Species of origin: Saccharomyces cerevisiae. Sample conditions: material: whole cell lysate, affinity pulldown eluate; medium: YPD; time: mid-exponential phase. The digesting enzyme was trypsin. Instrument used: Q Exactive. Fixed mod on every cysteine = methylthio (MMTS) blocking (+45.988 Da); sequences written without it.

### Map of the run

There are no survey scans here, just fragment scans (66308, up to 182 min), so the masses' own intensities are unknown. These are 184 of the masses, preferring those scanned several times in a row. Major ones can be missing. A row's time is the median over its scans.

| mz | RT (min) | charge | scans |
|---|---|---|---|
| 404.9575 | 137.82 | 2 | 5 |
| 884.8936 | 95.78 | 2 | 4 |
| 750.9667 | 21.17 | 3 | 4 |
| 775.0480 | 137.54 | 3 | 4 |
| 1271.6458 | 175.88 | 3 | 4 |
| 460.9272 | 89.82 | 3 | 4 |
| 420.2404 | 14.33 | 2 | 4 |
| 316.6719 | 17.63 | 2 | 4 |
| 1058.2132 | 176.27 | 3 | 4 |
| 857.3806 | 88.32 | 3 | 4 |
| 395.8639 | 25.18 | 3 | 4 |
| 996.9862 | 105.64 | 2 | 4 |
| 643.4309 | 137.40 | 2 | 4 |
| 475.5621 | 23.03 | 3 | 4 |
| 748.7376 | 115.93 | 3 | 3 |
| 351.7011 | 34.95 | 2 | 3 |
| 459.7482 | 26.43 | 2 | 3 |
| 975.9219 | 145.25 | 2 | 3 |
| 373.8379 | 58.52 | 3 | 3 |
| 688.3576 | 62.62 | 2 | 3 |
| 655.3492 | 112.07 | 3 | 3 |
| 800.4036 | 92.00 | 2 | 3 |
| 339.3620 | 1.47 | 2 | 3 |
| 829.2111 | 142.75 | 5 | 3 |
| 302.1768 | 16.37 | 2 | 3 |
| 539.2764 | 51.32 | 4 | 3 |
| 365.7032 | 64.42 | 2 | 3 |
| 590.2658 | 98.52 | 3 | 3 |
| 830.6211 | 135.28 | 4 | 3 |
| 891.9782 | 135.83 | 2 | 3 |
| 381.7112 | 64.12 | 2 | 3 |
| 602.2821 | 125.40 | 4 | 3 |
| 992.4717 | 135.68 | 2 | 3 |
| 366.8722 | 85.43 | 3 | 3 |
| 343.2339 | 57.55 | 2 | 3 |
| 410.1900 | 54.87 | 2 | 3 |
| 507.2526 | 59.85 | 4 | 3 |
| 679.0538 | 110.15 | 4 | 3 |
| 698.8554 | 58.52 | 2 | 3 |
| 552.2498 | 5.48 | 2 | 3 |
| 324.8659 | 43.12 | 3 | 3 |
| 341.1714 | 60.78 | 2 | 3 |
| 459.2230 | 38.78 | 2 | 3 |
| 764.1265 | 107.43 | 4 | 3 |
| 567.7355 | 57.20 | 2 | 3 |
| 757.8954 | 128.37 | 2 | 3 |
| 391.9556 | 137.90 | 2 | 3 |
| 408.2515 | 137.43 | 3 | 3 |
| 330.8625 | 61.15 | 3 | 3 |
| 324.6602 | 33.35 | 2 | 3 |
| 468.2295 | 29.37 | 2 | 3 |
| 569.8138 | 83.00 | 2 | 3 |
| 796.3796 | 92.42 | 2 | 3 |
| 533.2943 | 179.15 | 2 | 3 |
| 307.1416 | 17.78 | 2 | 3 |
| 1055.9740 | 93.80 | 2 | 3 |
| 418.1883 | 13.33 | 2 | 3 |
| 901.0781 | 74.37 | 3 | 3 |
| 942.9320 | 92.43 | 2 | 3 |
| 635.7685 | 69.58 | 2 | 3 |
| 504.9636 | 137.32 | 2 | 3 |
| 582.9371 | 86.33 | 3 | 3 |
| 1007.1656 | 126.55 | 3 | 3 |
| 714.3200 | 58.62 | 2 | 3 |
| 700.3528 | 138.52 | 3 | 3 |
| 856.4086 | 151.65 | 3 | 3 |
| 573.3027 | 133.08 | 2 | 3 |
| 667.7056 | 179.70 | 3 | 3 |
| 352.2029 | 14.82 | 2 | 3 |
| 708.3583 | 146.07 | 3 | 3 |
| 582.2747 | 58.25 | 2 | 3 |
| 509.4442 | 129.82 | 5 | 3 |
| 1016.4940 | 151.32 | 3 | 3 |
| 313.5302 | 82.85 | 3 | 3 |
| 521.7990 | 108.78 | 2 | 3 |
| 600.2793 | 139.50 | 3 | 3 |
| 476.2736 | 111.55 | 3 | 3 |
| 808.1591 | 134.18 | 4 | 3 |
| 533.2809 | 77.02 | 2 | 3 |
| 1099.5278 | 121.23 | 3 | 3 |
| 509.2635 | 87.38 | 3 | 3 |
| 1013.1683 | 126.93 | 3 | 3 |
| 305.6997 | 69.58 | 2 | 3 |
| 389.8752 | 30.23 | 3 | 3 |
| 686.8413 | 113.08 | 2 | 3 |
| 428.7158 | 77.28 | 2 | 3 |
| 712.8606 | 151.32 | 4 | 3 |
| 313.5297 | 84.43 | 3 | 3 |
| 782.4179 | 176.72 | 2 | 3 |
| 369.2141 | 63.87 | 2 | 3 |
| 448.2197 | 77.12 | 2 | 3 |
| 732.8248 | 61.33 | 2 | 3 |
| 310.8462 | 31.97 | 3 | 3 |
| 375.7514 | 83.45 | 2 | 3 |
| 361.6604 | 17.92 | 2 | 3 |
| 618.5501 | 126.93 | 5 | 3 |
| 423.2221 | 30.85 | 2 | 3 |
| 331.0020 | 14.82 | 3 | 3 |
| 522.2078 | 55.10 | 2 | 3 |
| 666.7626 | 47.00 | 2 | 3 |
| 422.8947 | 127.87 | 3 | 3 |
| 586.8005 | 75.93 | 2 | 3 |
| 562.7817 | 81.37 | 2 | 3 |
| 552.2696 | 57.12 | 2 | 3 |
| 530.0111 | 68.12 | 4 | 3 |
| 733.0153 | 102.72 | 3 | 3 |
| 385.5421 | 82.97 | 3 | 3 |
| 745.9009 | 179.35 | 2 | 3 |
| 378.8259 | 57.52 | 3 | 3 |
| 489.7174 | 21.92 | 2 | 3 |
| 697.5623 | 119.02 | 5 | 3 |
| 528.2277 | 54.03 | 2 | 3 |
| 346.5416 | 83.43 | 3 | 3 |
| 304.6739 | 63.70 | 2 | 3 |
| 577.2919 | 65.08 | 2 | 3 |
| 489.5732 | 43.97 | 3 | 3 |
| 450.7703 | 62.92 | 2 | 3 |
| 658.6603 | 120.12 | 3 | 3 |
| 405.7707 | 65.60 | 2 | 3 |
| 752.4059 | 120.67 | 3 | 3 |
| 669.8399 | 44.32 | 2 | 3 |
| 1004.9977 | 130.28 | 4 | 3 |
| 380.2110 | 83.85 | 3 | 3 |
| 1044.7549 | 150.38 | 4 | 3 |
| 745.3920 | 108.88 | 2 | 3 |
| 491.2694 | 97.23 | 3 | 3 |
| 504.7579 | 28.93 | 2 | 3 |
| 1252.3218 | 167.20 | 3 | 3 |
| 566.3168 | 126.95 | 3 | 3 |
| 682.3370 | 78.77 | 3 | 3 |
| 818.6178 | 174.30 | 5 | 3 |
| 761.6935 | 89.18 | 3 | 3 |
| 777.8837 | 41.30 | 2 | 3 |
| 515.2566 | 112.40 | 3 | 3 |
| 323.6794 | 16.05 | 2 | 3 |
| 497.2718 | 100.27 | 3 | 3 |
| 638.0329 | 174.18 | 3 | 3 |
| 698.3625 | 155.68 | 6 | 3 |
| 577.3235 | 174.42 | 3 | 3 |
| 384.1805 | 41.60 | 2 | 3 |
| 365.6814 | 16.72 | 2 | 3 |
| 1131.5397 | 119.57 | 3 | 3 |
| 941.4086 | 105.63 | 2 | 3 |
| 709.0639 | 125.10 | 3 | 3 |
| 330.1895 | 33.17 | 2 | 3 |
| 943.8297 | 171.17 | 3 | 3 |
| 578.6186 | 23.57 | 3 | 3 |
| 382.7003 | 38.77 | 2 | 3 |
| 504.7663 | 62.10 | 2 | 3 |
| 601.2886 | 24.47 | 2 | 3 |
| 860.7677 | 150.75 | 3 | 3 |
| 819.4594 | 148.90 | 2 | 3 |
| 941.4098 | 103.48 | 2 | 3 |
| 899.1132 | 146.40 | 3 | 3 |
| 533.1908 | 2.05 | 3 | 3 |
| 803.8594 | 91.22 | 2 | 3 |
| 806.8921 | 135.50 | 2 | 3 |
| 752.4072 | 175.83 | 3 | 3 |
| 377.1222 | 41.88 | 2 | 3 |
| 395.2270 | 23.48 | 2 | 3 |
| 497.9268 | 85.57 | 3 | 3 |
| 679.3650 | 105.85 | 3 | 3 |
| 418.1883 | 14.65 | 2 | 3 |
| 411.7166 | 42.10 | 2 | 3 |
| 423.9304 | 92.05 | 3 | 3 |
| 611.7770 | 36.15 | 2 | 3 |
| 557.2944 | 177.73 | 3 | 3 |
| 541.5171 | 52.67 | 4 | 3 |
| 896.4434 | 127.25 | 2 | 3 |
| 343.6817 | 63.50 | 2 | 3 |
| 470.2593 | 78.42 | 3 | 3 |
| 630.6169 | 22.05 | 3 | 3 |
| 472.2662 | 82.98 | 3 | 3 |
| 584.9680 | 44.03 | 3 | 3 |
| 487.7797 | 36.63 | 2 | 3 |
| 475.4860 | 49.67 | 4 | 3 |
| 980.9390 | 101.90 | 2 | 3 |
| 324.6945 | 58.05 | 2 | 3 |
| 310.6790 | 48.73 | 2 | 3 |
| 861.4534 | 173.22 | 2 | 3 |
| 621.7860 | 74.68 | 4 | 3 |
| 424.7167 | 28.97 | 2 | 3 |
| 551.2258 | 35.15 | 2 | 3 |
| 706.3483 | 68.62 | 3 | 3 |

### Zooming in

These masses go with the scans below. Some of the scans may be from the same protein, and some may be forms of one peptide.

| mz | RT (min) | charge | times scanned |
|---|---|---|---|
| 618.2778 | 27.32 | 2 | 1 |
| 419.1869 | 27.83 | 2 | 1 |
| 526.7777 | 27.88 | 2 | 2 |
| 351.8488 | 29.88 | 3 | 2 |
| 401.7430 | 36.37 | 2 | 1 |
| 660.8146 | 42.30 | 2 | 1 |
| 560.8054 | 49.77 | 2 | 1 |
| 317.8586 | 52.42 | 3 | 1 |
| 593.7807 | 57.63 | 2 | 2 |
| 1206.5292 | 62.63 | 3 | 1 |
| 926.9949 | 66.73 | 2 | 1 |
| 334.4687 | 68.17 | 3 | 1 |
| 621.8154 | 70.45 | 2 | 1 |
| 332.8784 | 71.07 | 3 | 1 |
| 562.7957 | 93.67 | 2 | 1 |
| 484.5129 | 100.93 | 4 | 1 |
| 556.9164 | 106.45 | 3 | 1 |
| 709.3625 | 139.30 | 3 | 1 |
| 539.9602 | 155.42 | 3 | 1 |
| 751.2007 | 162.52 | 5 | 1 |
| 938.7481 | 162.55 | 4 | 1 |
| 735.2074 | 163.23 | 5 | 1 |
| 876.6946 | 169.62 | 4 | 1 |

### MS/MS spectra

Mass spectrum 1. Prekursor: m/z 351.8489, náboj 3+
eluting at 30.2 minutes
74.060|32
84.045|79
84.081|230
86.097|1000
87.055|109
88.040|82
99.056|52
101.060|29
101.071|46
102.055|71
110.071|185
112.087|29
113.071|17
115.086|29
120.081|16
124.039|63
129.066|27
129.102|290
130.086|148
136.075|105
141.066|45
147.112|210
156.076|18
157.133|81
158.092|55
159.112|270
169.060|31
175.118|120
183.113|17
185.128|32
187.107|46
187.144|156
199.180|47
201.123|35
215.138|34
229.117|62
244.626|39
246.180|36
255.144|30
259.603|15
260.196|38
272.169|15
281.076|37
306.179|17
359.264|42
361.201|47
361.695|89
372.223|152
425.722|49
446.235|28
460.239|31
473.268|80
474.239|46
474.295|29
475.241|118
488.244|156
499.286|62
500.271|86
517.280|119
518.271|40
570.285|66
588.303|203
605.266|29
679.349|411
Labelled peaks: 74.060 y_1(2+), 84.045 imm. E-18, 84.081 imm. K-17, 86.097 imm. L/I, 87.055 a_1, 101.071 imm. Q, 102.055 imm. E, 110.071 imm. H, 129.102 y_1-18, 130.086 y_1-17, 147.112 y_1, 158.092 a_2, 169.060 b_2-17, 246.180 y_2, 306.179 y_5(2+), 359.264 y_3, 361.695 y_6-17(2+), 425.722 y_7-18(2+), 474.295 y_4
Best hit: NAEQHN(+0.98)LVK
Assignment confidence: 70%
Source protein: Small ribosomal subunit protein uS10 (RPS20, P38701), if the peptide is right

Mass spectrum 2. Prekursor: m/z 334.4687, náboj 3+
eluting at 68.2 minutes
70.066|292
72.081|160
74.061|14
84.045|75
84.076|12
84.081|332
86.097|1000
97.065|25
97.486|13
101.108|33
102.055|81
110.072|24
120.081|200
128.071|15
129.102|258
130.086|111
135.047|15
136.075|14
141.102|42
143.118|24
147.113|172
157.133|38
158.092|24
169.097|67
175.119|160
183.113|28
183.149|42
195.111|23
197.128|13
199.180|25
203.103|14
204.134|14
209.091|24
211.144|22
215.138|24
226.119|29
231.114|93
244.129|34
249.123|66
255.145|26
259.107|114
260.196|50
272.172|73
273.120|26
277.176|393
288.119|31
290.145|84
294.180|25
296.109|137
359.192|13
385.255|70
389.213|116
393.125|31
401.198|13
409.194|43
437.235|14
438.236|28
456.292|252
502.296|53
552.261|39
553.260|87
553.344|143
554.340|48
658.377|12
Labelled peaks: 74.061 y_1(2+), 84.045 imm. E-18, 84.081 imm. K-17, 86.097 imm. L/I, 101.108 a_1, 102.055 imm. E, 129.102 y_1-18, 130.086 y_1-17, 147.113 y_1, 226.119 b_2-18, 244.129 b_2, 296.109 y_2, 393.125 b_3, 409.194 y_3
Best hit: KDCEAICK
Assignment confidence: 98%
Source protein: Homocitrate synthase, mitochondrial (LYS21, Q12122) (or a close relative)

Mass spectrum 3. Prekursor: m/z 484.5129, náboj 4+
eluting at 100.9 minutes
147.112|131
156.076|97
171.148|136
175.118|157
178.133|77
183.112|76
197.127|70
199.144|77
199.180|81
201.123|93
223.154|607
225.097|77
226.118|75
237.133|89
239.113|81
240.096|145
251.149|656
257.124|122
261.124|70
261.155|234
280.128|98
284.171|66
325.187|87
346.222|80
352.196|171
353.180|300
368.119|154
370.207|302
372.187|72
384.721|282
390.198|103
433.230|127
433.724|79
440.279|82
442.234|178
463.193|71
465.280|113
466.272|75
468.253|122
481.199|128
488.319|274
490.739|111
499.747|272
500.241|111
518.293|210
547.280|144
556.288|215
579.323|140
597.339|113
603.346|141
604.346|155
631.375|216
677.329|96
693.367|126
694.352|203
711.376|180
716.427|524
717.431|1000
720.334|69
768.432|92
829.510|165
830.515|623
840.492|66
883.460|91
Labelled peaks: no ion series assigned
Best hit: none found

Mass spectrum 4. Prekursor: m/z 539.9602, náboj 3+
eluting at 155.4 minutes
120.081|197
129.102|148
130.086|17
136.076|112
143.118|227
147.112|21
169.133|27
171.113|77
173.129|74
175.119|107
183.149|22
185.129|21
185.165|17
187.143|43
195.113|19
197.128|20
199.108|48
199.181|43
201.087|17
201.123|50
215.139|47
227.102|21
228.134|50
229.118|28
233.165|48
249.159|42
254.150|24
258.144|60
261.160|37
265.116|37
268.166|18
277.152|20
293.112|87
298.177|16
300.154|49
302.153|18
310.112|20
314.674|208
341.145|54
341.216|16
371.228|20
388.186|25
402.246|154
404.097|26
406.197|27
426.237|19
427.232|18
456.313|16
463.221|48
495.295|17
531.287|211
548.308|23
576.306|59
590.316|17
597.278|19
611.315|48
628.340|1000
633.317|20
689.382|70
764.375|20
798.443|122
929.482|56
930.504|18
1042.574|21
Labelled peaks: 136.076 imm. Y, 143.118 a_2, 171.113 b_2, 175.119 y_1, 199.108 internal-PE-28, 201.123 internal-VE-28, 227.102 internal-PE, 228.134 internal-NL, 229.118 internal-VE, 249.159 internal-YL-28, 265.116 internal-EY-28, 268.166 internal-GIP, 277.152 internal-YL, 293.112 internal-EY, 300.154 b_3, 302.153 internal-LMG, 314.674 y_5(2+), 341.145 internal-PEN, 388.186 internal-EYL-18, 402.246 y_3, 406.197 internal-EYL, 463.221 b_4, 531.287 y_4, 548.308 a_5, 576.306 b_5, 611.315 y_5-17, 628.340 y_5, 689.382 b_6, 798.443 y_7, 929.482 y_8, 1042.574 y_9
Best hit: AVEYLLMGIPENLR
Assignment confidence: 99%
Source protein: UV excision repair protein RAD23 (RAD23, P32628)

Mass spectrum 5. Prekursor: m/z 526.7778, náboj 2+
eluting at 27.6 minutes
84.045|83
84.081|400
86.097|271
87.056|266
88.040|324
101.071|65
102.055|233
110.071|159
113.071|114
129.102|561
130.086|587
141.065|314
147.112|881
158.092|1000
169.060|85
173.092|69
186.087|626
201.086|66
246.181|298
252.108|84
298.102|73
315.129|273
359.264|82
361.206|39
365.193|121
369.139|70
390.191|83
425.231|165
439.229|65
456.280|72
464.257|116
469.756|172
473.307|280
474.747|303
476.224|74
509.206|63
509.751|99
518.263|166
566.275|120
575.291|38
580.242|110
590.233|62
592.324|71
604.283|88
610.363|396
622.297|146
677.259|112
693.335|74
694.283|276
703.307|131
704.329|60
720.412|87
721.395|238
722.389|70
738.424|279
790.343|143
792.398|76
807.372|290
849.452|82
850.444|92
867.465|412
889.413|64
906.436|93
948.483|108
Labelled peaks: 84.045 imm. E-18, 84.081 imm. K-17, 86.097 imm. L/I, 87.056 a_1, 101.071 imm. Q, 102.055 imm. E, 110.071 imm. H, 129.102 y_1-18, 130.086 y_1-17, 147.112 y_1, 158.092 a_2, 169.060 b_2-17, 173.092 internal-AE-28, 186.087 b_2, 201.086 internal-AE, 246.181 y_2, 252.108 internal-HN, 298.102 b_3-17, 315.129 b_3, 359.264 y_3, 361.206 y_6-17(2+), 365.193 internal-HNL, 425.231 y_7-18(2+), 456.280 y_4-17, 464.257 internal-HNLV, 469.756 y_8(2+), 473.307 y_4, 509.206 internal-EQHN, 518.263 prec-17(2+), 580.242 b_5, 610.363 y_5, 677.259 b_6-17, 694.283 b_6, 721.395 y_6-17, 738.424 y_6, 790.343 b_7-17, 807.372 b_7, 849.452 y_7-18, 850.444 y_7-17, 867.465 y_7, 889.413 b_8-17, 906.436 b_8
Best hit: NAEQHNLVK
Assignment confidence: 99%
Source protein: Small ribosomal subunit protein uS10 (RPS20, P38701)

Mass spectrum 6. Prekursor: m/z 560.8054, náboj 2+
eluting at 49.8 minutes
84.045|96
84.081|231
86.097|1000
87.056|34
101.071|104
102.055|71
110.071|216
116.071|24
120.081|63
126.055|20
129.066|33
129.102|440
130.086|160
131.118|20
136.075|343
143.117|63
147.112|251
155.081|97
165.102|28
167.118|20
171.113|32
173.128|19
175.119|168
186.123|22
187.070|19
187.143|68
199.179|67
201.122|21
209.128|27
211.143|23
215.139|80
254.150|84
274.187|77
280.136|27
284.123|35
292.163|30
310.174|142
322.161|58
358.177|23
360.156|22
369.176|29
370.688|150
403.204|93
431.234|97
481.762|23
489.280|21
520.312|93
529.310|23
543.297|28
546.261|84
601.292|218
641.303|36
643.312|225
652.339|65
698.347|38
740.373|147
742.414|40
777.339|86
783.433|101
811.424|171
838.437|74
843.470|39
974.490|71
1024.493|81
Labelled peaks: 84.081 imm. K-17, 86.097 imm. L/I, 129.102 y_1-18, 130.086 y_1-17, 136.075 imm. Y, 147.112 y_1, 187.143 a_2, 211.143 internal-PI, 215.139 b_2, 292.163 y_2-18, 310.174 y_2, 520.312 y_4, 601.292 b_5, 698.347 b_6, 783.433 a_7, 811.424 b_7, 974.490 b_8
Best hit: TIDRDPIYK
Assignment confidence: 99%
Source protein: Aminodeoxychorismate synthase (ABZ1, P37254)

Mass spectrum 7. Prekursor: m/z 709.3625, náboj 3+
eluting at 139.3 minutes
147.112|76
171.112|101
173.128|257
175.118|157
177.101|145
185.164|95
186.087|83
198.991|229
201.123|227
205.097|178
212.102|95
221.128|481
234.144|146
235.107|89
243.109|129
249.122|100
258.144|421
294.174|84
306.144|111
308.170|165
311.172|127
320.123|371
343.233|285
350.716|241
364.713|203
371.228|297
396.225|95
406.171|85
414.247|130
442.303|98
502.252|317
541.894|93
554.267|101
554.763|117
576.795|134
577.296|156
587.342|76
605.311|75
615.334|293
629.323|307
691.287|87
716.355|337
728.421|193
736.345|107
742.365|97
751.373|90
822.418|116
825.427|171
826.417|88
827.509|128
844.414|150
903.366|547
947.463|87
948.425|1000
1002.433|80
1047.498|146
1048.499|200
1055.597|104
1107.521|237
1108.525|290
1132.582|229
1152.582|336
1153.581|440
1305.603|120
Labelled peaks: 175.118 y_1, 311.172 b_4, 629.323 y_5, 716.355 y_6, 844.414 y_7, 1048.499 y_9, 1305.603 y_12
Best hit: AAAPGIQLVAGEGFQSPLEDR
Assignment confidence: 90%
Source protein: Glucose-signaling factor 2 (GSF2, Q04697)
Another precursor seems to contribute: TFGAISLSTDYEDSKLHFGPFVPNVASGHSVHK (5+), giving 147.112 y_1, 249.122 b_2, 306.144 b_3, 577.296 b_6, 822.418 y_8, 1132.582 y_11

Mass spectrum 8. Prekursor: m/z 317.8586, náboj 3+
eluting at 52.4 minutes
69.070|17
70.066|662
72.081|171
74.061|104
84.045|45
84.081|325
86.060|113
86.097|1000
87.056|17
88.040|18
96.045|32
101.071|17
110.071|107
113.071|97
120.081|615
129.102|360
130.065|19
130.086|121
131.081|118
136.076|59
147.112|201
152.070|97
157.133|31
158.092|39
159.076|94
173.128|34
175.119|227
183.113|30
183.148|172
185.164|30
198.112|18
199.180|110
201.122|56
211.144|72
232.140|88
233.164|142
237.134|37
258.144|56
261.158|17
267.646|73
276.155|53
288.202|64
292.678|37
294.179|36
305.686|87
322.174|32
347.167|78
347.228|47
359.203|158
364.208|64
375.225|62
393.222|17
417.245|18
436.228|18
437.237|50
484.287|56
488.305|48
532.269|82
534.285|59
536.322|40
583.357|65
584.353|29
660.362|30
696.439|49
Labelled peaks: 70.066 imm. P, 72.081 imm. V, 74.061 y_1(2+), 84.081 imm. K-17, 86.097 imm. L/I, 110.071 imm. H, 129.102 y_1-18, 130.086 y_1-17, 131.081 a_2, 147.112 y_1, 159.076 b_2, 173.128 internal-SL-28, 183.113 internal-SL-18, 183.148 internal-PL-28, 201.122 internal-SL, 211.144 internal-PL, 237.134 internal-VH, 347.228 y_3, 484.287 y_4, 583.357 y_5, 696.439 y_6
Best hit: GTPLVHSLK
Assignment confidence: 99%
Source protein: Very long-chain fatty acid transport protein (FAT1, P38225)

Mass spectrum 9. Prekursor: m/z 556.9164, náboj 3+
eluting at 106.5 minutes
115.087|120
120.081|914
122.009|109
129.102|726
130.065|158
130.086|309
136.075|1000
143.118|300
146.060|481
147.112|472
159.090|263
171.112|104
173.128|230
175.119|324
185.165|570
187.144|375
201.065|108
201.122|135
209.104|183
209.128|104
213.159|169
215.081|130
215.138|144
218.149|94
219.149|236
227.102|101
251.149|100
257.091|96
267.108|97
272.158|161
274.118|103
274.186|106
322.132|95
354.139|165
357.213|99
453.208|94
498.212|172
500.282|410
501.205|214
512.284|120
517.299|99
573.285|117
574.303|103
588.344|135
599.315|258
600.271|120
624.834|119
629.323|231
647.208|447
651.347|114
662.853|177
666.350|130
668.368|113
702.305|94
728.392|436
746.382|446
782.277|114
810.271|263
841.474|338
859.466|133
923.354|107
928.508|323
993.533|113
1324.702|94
Labelled peaks: 120.081 imm. F, 129.102 y_1-18, 130.086 y_1-17, 136.075 imm. Y, 147.112 y_1, 209.104 b_2, 322.132 b_3-18, 354.139 internal-SHE, 357.213 y_3-18, 453.208 internal-SHEV, 498.212 b_5, 501.205 internal-FSHE, 512.284 y_4, 599.315 y_5, 647.208 b_6, 746.382 y_6, 782.277 a_7, 810.271 b_7, 859.466 y_7, 923.354 b_8
Best hit: HAMTGCYLFSHEVK
Assignment confidence: 99%
Source protein: Dolichyl-phosphate-mannose--protein mannosyltransferase 1 (PMT1, P33775)

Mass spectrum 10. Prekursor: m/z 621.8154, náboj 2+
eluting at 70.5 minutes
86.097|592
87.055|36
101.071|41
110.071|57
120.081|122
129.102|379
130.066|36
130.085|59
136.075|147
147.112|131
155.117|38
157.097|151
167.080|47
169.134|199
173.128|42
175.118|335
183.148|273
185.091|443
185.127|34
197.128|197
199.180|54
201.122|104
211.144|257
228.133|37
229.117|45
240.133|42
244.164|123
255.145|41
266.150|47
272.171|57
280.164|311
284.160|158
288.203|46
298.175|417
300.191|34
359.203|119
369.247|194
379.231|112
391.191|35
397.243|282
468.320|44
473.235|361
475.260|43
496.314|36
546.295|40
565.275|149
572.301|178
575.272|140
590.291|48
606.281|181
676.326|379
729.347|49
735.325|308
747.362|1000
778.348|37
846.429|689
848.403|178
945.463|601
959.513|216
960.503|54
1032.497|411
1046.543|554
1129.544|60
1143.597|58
Labelled peaks: 86.097 imm. L/I, 101.071 imm. Q, 175.118 y_1, 183.148 a_2, 211.144 b_2, 280.164 b_3-18, 298.175 b_3, 391.191 y_3, 473.235 y_8(2+), 565.275 y_10(2+), 606.281 y_5, 735.325 y_6, 848.403 y_7, 945.463 y_8, 1032.497 y_9, 1129.544 y_10
Best hit: LPSPLESQTDR
Assignment confidence: 90%
Source protein: Ribosome assembly protein 1 (RIA1, P53893)

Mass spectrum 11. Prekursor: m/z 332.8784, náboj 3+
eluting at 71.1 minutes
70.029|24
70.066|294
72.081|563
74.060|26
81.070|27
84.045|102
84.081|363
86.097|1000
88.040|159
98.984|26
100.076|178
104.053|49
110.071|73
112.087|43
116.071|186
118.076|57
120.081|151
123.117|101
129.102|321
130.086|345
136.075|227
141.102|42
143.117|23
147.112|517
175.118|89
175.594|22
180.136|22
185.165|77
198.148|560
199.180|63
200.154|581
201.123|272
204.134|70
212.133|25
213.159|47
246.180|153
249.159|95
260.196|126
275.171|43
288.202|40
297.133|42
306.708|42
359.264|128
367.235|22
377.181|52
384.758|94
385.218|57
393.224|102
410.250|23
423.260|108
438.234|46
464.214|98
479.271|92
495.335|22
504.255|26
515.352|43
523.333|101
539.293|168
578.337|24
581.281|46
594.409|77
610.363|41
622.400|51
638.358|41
Labelled peaks: no ion series assigned
Best hit: no peptide assigned

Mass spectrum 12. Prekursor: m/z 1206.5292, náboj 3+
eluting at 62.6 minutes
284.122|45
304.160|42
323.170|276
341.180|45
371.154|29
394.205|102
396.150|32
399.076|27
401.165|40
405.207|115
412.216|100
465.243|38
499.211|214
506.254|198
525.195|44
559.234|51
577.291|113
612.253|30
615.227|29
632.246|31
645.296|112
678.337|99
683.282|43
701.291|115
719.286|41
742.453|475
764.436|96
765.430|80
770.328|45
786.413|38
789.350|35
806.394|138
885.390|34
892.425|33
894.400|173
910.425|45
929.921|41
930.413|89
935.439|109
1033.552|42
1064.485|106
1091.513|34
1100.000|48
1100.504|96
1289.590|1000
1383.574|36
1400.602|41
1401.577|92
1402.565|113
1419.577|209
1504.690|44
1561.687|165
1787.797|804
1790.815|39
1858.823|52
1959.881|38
Labelled peaks: 284.122 internal-PEG, 304.160 y_2, 341.180 internal-PAAT, 371.154 internal-PEGS, 401.165 internal-PSTD, 405.207 y_3, 412.216 internal-PAATA, 499.211 internal-PEGSQ, 506.254 y_4, 559.234 internal-PSTDAS, 577.291 y_5, 615.227 b_6-17, 632.246 b_6, 645.296 y_11(2+), 678.337 y_6, 719.286 b_7, 806.394 y_7, 885.390 y_16-18(2+), 894.400 y_16(2+), 929.921 y_17(2+), 935.439 y_8, 1064.485 y_9, 1100.000 y_21(2+), 1100.504 y_21(2+) isotope, 1289.590 y_11, 1401.577 b_15-18, 1402.565 b_15-17, 1419.577 b_15, 1504.690 y_13, 1561.687 y_14, 1787.797 y_16, 1858.823 y_17, 1959.881 y_18
Best hit: ENSTEASPSTDASAAPAATAPEGSQPQEEQTATTER
Assignment confidence: 90%
Source protein: UV excision repair protein RAD23 (RAD23, P32628)

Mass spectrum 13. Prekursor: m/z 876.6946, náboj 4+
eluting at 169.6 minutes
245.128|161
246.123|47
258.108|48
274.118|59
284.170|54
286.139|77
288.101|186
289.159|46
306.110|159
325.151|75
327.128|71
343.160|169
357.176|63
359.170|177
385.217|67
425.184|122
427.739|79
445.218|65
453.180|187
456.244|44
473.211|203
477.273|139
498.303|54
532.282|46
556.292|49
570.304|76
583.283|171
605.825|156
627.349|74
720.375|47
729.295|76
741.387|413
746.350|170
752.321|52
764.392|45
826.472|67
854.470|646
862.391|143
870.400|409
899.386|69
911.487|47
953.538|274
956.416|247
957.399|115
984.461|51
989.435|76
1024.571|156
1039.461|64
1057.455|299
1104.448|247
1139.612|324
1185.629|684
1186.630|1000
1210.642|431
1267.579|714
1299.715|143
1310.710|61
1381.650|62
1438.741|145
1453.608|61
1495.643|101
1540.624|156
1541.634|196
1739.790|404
Labelled peaks: 245.128 internal-PF, 258.108 internal-ADA, 284.170 y_2, 286.139 internal-VAD, 325.151 internal-EVN-18, 343.160 internal-EVN, 357.176 internal-IEN, 359.170 internal-PFN, 385.217 b_3, 427.739 b_7(2+), 456.244 internal-ENLV, 473.211 internal-PFNN, 477.273 b_8(2+), 498.303 b_4, 532.282 y_4, 570.304 b_10(2+), 605.825 b_11(2+), 627.349 b_5, 741.387 b_6, 752.321 y_6, 826.472 a_7, 854.470 b_7, 870.400 y_15(2+), 899.386 y_7, 953.538 b_8, 956.416 y_8, 1024.571 b_9, 1039.461 y_9-18, 1057.455 y_9, 1139.612 b_10, 1210.642 b_11, 1267.579 y_11, 1381.650 y_12, 1438.741 b_13, 1739.790 y_15
Best hit: IRDIENLVADAVEVNIPFNNPITGFCAFTHK
Assignment confidence: 99%
Source protein: Homocitrate synthase, mitochondrial (LYS21, Q12122) (or a close relative)

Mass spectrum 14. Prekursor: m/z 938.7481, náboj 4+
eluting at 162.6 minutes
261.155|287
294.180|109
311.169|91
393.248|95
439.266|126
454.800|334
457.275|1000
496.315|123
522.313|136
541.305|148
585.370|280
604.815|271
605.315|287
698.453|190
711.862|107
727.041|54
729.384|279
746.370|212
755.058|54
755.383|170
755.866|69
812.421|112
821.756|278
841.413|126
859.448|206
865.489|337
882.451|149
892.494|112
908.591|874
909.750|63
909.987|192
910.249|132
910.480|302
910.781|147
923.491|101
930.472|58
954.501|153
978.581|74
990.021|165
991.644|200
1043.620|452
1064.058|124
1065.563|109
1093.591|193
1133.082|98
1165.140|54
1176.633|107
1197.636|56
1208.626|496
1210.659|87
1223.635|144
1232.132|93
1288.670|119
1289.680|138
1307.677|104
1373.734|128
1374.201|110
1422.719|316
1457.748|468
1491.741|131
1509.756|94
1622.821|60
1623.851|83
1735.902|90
Labelled peaks: 261.155 y_2, 311.169 b_6-17(2+), 439.266 y_4-18, 454.800 y_8(2+), 457.275 y_4, 496.315 y_9-98(2+), 541.305 b_5, 585.370 y_5, 604.815 b_11(2+), 605.315 b_11(2+) isotope, 698.453 y_6, 711.862 b_13(2+), 746.370 b_14-18(2+), 755.058 b_20(3+), 755.383 b_14(2+), 821.756 b_22(3+), 859.448 b_23(3+), 865.489 b_8, 908.591 y_8, 923.491 b_17-18(2+), 978.581 b_9, 990.021 b_18(2+), 1065.563 y_18(2+), 1093.591 b_10, 1176.633 y_10, 1208.626 b_11, 1232.132 b_22(2+), 1288.670 b_23(2+), 1289.680 b_12-18, 1307.677 b_12, 1422.719 b_13, 1491.741 b_14-18, 1509.756 b_14, 1622.821 b_15, 1735.902 b_16
Best hit: LGDVRPLNIDDVDSIIKDFHAELST(+79.97)PLLKPVNK
Assignment confidence: 90%
Could also be: LGDVRPLNIDDVDSIIKDFHAELS(+79.97)TPLLKPVNK [10%]
Localization is not certain.
Source protein: Homocitrate synthase, mitochondrial (LYS21, Q12122)

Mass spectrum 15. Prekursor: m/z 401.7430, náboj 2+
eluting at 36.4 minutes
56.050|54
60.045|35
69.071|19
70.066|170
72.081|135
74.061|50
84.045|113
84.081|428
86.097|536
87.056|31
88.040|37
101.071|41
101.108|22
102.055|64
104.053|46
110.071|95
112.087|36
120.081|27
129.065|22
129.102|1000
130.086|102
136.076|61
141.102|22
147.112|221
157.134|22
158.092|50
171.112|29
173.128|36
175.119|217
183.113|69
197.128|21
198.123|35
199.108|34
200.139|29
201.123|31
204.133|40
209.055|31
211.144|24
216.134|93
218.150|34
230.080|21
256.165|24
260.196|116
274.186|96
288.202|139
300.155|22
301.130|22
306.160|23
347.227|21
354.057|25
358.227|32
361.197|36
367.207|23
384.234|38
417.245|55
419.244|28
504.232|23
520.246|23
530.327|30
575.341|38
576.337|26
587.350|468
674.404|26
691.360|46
Labelled peaks: 60.045 a_1, 84.045 imm. E-18, 84.081 imm. K-17, 86.097 imm. L/I, 101.108 imm. K, 102.055 imm. E, 112.087 imm. R-17, 158.092 y_1-17, 175.119 y_1, 198.123 b_2-18, 199.108 b_2-17, 216.134 b_2, 288.202 y_2, 300.155 internal-GIE, 358.227 y_6(2+), 417.245 y_3, 530.327 y_4, 587.350 y_5
Best hit: SKGIEIR
Assignment confidence: 99%
Source protein: Homocitrate synthase, mitochondrial (LYS21, Q12122) (or a close relative)

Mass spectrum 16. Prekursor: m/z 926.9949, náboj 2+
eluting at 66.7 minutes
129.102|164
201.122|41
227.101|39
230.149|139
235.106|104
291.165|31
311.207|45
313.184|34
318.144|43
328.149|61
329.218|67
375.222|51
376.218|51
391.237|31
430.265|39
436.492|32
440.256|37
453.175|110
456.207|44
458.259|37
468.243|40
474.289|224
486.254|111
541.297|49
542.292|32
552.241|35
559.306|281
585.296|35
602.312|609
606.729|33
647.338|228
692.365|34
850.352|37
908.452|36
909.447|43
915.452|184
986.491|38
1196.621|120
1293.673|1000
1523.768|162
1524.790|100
Labelled peaks: 201.122 internal-VT, 227.101 internal-EP, 230.149 b_2, 311.207 b_3-18, 328.149 internal-TEP, 329.218 b_3, 430.265 b_4, 458.259 internal-KVTE, 541.297 b_5-18, 559.306 b_5, 585.296 y_6-17, 647.338 y_13(2+), 915.452 y_9, 986.491 y_10, 1196.621 y_12, 1293.673 y_13, 1523.768 b_15
Best hit: TKVTEPPIAPESATTPGR via the M+1 peak
Assignment confidence: 90%
Source protein: UV excision repair protein RAD23 (RAD23, P32628)

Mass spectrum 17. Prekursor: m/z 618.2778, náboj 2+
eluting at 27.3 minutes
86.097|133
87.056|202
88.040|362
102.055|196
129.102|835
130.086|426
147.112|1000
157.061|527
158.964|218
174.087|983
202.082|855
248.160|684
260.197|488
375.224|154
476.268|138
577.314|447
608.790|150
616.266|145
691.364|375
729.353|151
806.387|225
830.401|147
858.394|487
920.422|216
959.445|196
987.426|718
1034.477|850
Labelled peaks: 86.097 imm. L/I, 87.056 a_1, 88.040 imm. D, 129.102 y_1-18, 130.086 y_1-17, 147.112 y_1, 174.087 a_2, 202.082 b_2, 260.197 y_2, 375.224 y_3, 476.268 y_4, 577.314 y_5, 691.364 y_6, 806.387 y_7, 920.422 y_8, 959.445 y_9-18, 1034.477 y_10
Best hit: NSGGNN(+0.98)NTTDLK
Assignment confidence: 75%
Could also be: NSGGNNN(+0.98)TTDLK [25%]
Localization is not certain.
Source protein: Glucose-signaling factor 2 (GSF2, Q04697)

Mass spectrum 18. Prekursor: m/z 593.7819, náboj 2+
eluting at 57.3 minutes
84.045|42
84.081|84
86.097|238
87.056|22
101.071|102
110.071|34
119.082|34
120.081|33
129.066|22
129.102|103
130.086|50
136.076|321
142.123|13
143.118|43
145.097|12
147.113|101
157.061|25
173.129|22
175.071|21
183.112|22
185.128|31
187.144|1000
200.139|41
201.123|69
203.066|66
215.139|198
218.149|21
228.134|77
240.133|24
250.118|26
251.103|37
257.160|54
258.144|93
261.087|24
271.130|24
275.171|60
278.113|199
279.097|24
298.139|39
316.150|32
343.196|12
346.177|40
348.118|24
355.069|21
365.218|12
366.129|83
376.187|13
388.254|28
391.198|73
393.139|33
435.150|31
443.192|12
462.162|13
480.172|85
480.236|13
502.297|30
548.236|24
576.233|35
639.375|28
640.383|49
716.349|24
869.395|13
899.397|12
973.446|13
Labelled peaks: no ion series assigned
Best hit: unknown

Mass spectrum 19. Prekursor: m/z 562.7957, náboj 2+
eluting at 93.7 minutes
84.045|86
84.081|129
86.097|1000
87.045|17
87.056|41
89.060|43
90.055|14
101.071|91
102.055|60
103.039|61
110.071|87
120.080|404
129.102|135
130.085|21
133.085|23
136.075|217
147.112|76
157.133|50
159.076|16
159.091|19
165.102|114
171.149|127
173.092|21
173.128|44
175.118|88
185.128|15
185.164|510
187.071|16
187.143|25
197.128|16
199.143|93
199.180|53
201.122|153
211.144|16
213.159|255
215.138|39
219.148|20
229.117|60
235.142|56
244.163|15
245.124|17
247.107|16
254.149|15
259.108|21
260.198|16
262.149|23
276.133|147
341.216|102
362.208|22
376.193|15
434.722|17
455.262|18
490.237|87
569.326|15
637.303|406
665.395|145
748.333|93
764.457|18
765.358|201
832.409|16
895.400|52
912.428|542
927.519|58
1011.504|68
Labelled peaks: 84.045 imm. Q-17, 86.097 imm. L/I, 87.056 imm. N, 101.071 imm. Q, 120.080 imm. F, 175.118 y_1, 185.164 a_2, 213.159 b_2, 245.124 y_2-17, 262.149 y_2, 276.133 internal-FQ, 376.193 y_3, 490.237 y_4, 637.303 y_5, 748.333 y_6-17, 765.358 y_6, 895.400 y_7-17, 912.428 y_7, 1011.504 y_8
Best hit: IVFQFNNSR
Assignment confidence: 99%
Source protein: Nucleoporin NIC96 (NIC96, P34077)

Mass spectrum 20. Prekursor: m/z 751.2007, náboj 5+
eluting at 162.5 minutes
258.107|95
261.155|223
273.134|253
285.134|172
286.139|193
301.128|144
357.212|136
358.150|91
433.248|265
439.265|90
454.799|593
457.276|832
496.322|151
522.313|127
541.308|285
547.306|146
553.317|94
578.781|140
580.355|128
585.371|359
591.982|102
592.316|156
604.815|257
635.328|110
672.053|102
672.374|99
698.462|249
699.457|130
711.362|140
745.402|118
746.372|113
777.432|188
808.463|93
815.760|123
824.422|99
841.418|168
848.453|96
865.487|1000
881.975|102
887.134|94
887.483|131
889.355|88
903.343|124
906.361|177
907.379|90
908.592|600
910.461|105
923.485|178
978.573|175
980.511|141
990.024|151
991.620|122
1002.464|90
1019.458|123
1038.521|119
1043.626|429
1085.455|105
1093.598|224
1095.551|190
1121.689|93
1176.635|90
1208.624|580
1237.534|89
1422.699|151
Same neutral mass as scan 14, in a different charge state and at about the same time. The peaks in common include scan 14's b_11(2+), b_18(2+), y_2, y_4, y_5, y_8, y_8(2+) and y_10.
Labelled peaks: 261.155 y_2, 285.134 internal-FH, 286.139 b_3, 357.212 internal-IKD, 433.248 b_8(2+), 439.265 y_4-18, 454.799 y_8(2+), 457.276 y_4, 496.322 y_9-98(2+), 541.308 b_5, 547.306 b_10(2+), 585.371 y_5, 591.982 y_15(3+), 592.316 y_15(3+) isotope, 604.815 b_11(2+), 745.402 y_13(2+), 746.372 b_14-18(2+), 815.760 y_21(3+), 848.453 b_8-17, 865.487 b_8, 887.134 y_23(3+), 908.592 y_8, 978.573 b_9, 990.024 b_18(2+), 991.620 y_9-98, 1093.598 b_10, 1176.635 y_10, 1208.624 b_11
Best hit: LGDVRPLNIDDVDSIIKDFHAELST(+79.97)PLLKPVNK
Assignment confidence: 85%
Could also be: LGDVRPLNIDDVDSIIKDFHAELS(+79.97)TPLLKPVNK [15%]
Localization is not certain.
Source protein: Homocitrate synthase, mitochondrial (LYS21, Q12122)

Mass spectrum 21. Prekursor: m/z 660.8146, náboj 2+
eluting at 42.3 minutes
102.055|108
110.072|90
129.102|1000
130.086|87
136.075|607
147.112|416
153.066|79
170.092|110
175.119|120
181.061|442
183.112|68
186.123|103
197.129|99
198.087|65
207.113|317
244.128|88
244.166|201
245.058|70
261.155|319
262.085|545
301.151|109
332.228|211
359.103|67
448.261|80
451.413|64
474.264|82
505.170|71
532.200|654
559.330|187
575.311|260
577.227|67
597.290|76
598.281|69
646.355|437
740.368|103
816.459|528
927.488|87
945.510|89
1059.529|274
Labelled peaks: 102.055 imm. E, 129.102 y_1-18, 130.086 y_1-17, 147.112 y_1, 198.087 b_2-64, 244.128 y_2-17, 245.058 b_2-17, 261.155 y_2, 262.085 b_2, 359.103 b_3-17, 474.264 y_4, 505.170 b_4, 575.311 y_5, 646.355 y_6, 816.459 y_8, 927.488 y_9-18, 945.510 y_9, 1059.529 y_10
Best hit: NM(+15.99)NEGLATNVNK
Assignment confidence: 99%
Source protein: Nucleoporin NIC96 (NIC96, P34077)

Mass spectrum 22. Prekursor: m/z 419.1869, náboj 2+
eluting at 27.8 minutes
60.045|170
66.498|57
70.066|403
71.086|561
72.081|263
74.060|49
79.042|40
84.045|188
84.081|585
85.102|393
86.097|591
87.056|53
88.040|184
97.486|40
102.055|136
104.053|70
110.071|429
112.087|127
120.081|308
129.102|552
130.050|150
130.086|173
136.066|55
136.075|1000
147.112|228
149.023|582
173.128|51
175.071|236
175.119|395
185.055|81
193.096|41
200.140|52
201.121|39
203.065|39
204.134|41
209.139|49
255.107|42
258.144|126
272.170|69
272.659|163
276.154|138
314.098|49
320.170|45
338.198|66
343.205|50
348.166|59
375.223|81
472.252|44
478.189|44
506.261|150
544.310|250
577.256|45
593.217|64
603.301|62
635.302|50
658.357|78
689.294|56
Labelled peaks: 60.045 imm. S, 72.081 imm. V, 84.045 imm. E-18, 84.081 imm. K-17, 88.040 a_1, 102.055 imm. E, 104.053 imm. M, 129.102 y_1-18, 130.086 y_1-17, 147.112 y_1, 175.071 a_2, 185.055 b_2-18, 203.065 b_2, 258.144 y_2-18, 276.154 y_2, 314.098 b_3-18, 375.223 y_3, 506.261 y_4, 635.302 y_5
Best hit: DSEMVEK
Assignment confidence: 90%
Source protein: Ribosome assembly protein 1 (RIA1, P53893)

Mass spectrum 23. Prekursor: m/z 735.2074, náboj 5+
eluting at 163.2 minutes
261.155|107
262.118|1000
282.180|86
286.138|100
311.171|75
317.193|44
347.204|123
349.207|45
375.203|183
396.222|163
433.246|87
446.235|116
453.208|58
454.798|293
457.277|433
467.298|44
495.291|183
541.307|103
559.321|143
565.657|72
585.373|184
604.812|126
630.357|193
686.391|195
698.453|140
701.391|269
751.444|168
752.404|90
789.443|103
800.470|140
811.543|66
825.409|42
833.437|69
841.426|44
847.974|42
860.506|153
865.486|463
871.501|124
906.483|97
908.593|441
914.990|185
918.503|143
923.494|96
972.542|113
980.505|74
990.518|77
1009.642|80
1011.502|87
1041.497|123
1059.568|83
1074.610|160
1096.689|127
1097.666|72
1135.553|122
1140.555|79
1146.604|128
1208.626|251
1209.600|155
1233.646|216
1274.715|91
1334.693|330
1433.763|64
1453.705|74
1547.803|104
Compared with scan 14, this peptide measures about 79.96 Da lighter. Recurring here: that scan's b_11, b_11(2+), y_2, y_4, y_5, y_6, y_8 and y_8(2+).
Labelled peaks: 261.155 y_2, 286.138 b_3, 311.171 b_6-17(2+), 433.246 b_8(2+), 454.798 y_8(2+), 457.277 y_4, 541.307 b_5, 585.373 y_5, 604.812 b_11(2+), 698.453 y_6, 751.444 b_7, 811.543 y_7, 865.486 b_8, 908.593 y_8, 923.494 b_17-18(2+), 1009.642 y_9, 1208.626 b_11
Best hit: LGDVRPLNIDDVDSIIKDFHAELSTPLLKPVNK
Assignment confidence: 90%
Source protein: Homocitrate synthase, mitochondrial (LYS21, Q12122)

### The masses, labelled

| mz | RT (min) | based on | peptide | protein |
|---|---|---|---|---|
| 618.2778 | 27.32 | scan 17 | NSGGNN(+0.98)NTTDLK (site uncertain) | GSF2 |
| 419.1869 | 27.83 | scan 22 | DSEMVEK | RIA1 |
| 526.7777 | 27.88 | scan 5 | NAEQHNLVK | RPS20 |
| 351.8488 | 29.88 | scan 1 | NAEQHN(+0.98)LVK (uncertain) | RPS20, if the peptide is right |
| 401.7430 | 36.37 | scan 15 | SKGIEIR | LYS21 (or a close relative) |
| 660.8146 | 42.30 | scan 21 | NM(+15.99)NEGLATNVNK | NIC96 |
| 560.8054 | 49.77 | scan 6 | TIDRDPIYK | ABZ1 |
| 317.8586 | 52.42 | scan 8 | GTPLVHSLK | FAT1 |
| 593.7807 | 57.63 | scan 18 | unlabelled | - |
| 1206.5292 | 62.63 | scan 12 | ENSTEASPSTDASAAPAATAPEGSQPQEEQTATTER | RAD23 |
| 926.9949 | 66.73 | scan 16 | TKVTEPPIAPESATTPGR via the M+1 peak | RAD23 |
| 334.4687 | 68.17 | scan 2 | KDCEAICK | LYS21 (or a close relative) |
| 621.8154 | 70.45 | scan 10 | LPSPLESQTDR | RIA1 |
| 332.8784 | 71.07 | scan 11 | unlabelled | - |
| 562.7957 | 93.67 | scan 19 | IVFQFNNSR | NIC96 |
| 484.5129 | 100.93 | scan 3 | unlabelled | - |
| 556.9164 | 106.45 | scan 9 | HAMTGCYLFSHEVK | PMT1 |
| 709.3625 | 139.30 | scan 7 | AAAPGIQLVAGEGFQSPLEDR | GSF2 |
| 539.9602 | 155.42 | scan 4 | AVEYLLMGIPENLR | RAD23 |
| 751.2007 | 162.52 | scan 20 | LGDVRPLNIDDVDSIIKDFHAELST(+79.97)PLLKPVNK (site uncertain) | LYS21 |
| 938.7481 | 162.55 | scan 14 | LGDVRPLNIDDVDSIIKDFHAELST(+79.97)PLLKPVNK (site uncertain) | LYS21 |
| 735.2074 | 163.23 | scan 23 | LGDVRPLNIDDVDSIIKDFHAELSTPLLKPVNK | LYS21 |
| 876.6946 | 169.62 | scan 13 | IRDIENLVADAVEVNIPFNNPITGFCAFTHK | LYS21 (or a close relative) |

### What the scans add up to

- Scans 2, 13, 14, 15, 20 and 23: 4 peptides of Homocitrate synthase, mitochondrial (LYS21, Q12122). These scans cover residues 88-95, 159-165, 289-319 and 386-418 of its 440 residues. 3 of the peptides could also come from a close relative.
- Scans 4, 12 and 16: 3 peptides of UV excision repair protein RAD23 (RAD23, P32628). These scans cover residues 80-133 and 179-192 of its 398 residues.
- Scans 7 and 17: 2 peptides of Glucose-signaling factor 2 (GSF2, Q04697). These scans cover residues 229-240 and 286-306 of its 403 residues.
- Scans 10 and 22: 2 peptides of Ribosome assembly protein 1 (RIA1, P53893). These scans cover residues 314-320 and 365-375 of its 1110 residues.
- Scans 19 and 21: 2 peptides of Nucleoporin NIC96 (NIC96, P34077). These scans cover residues 218-226 and 293-304 of its 839 residues.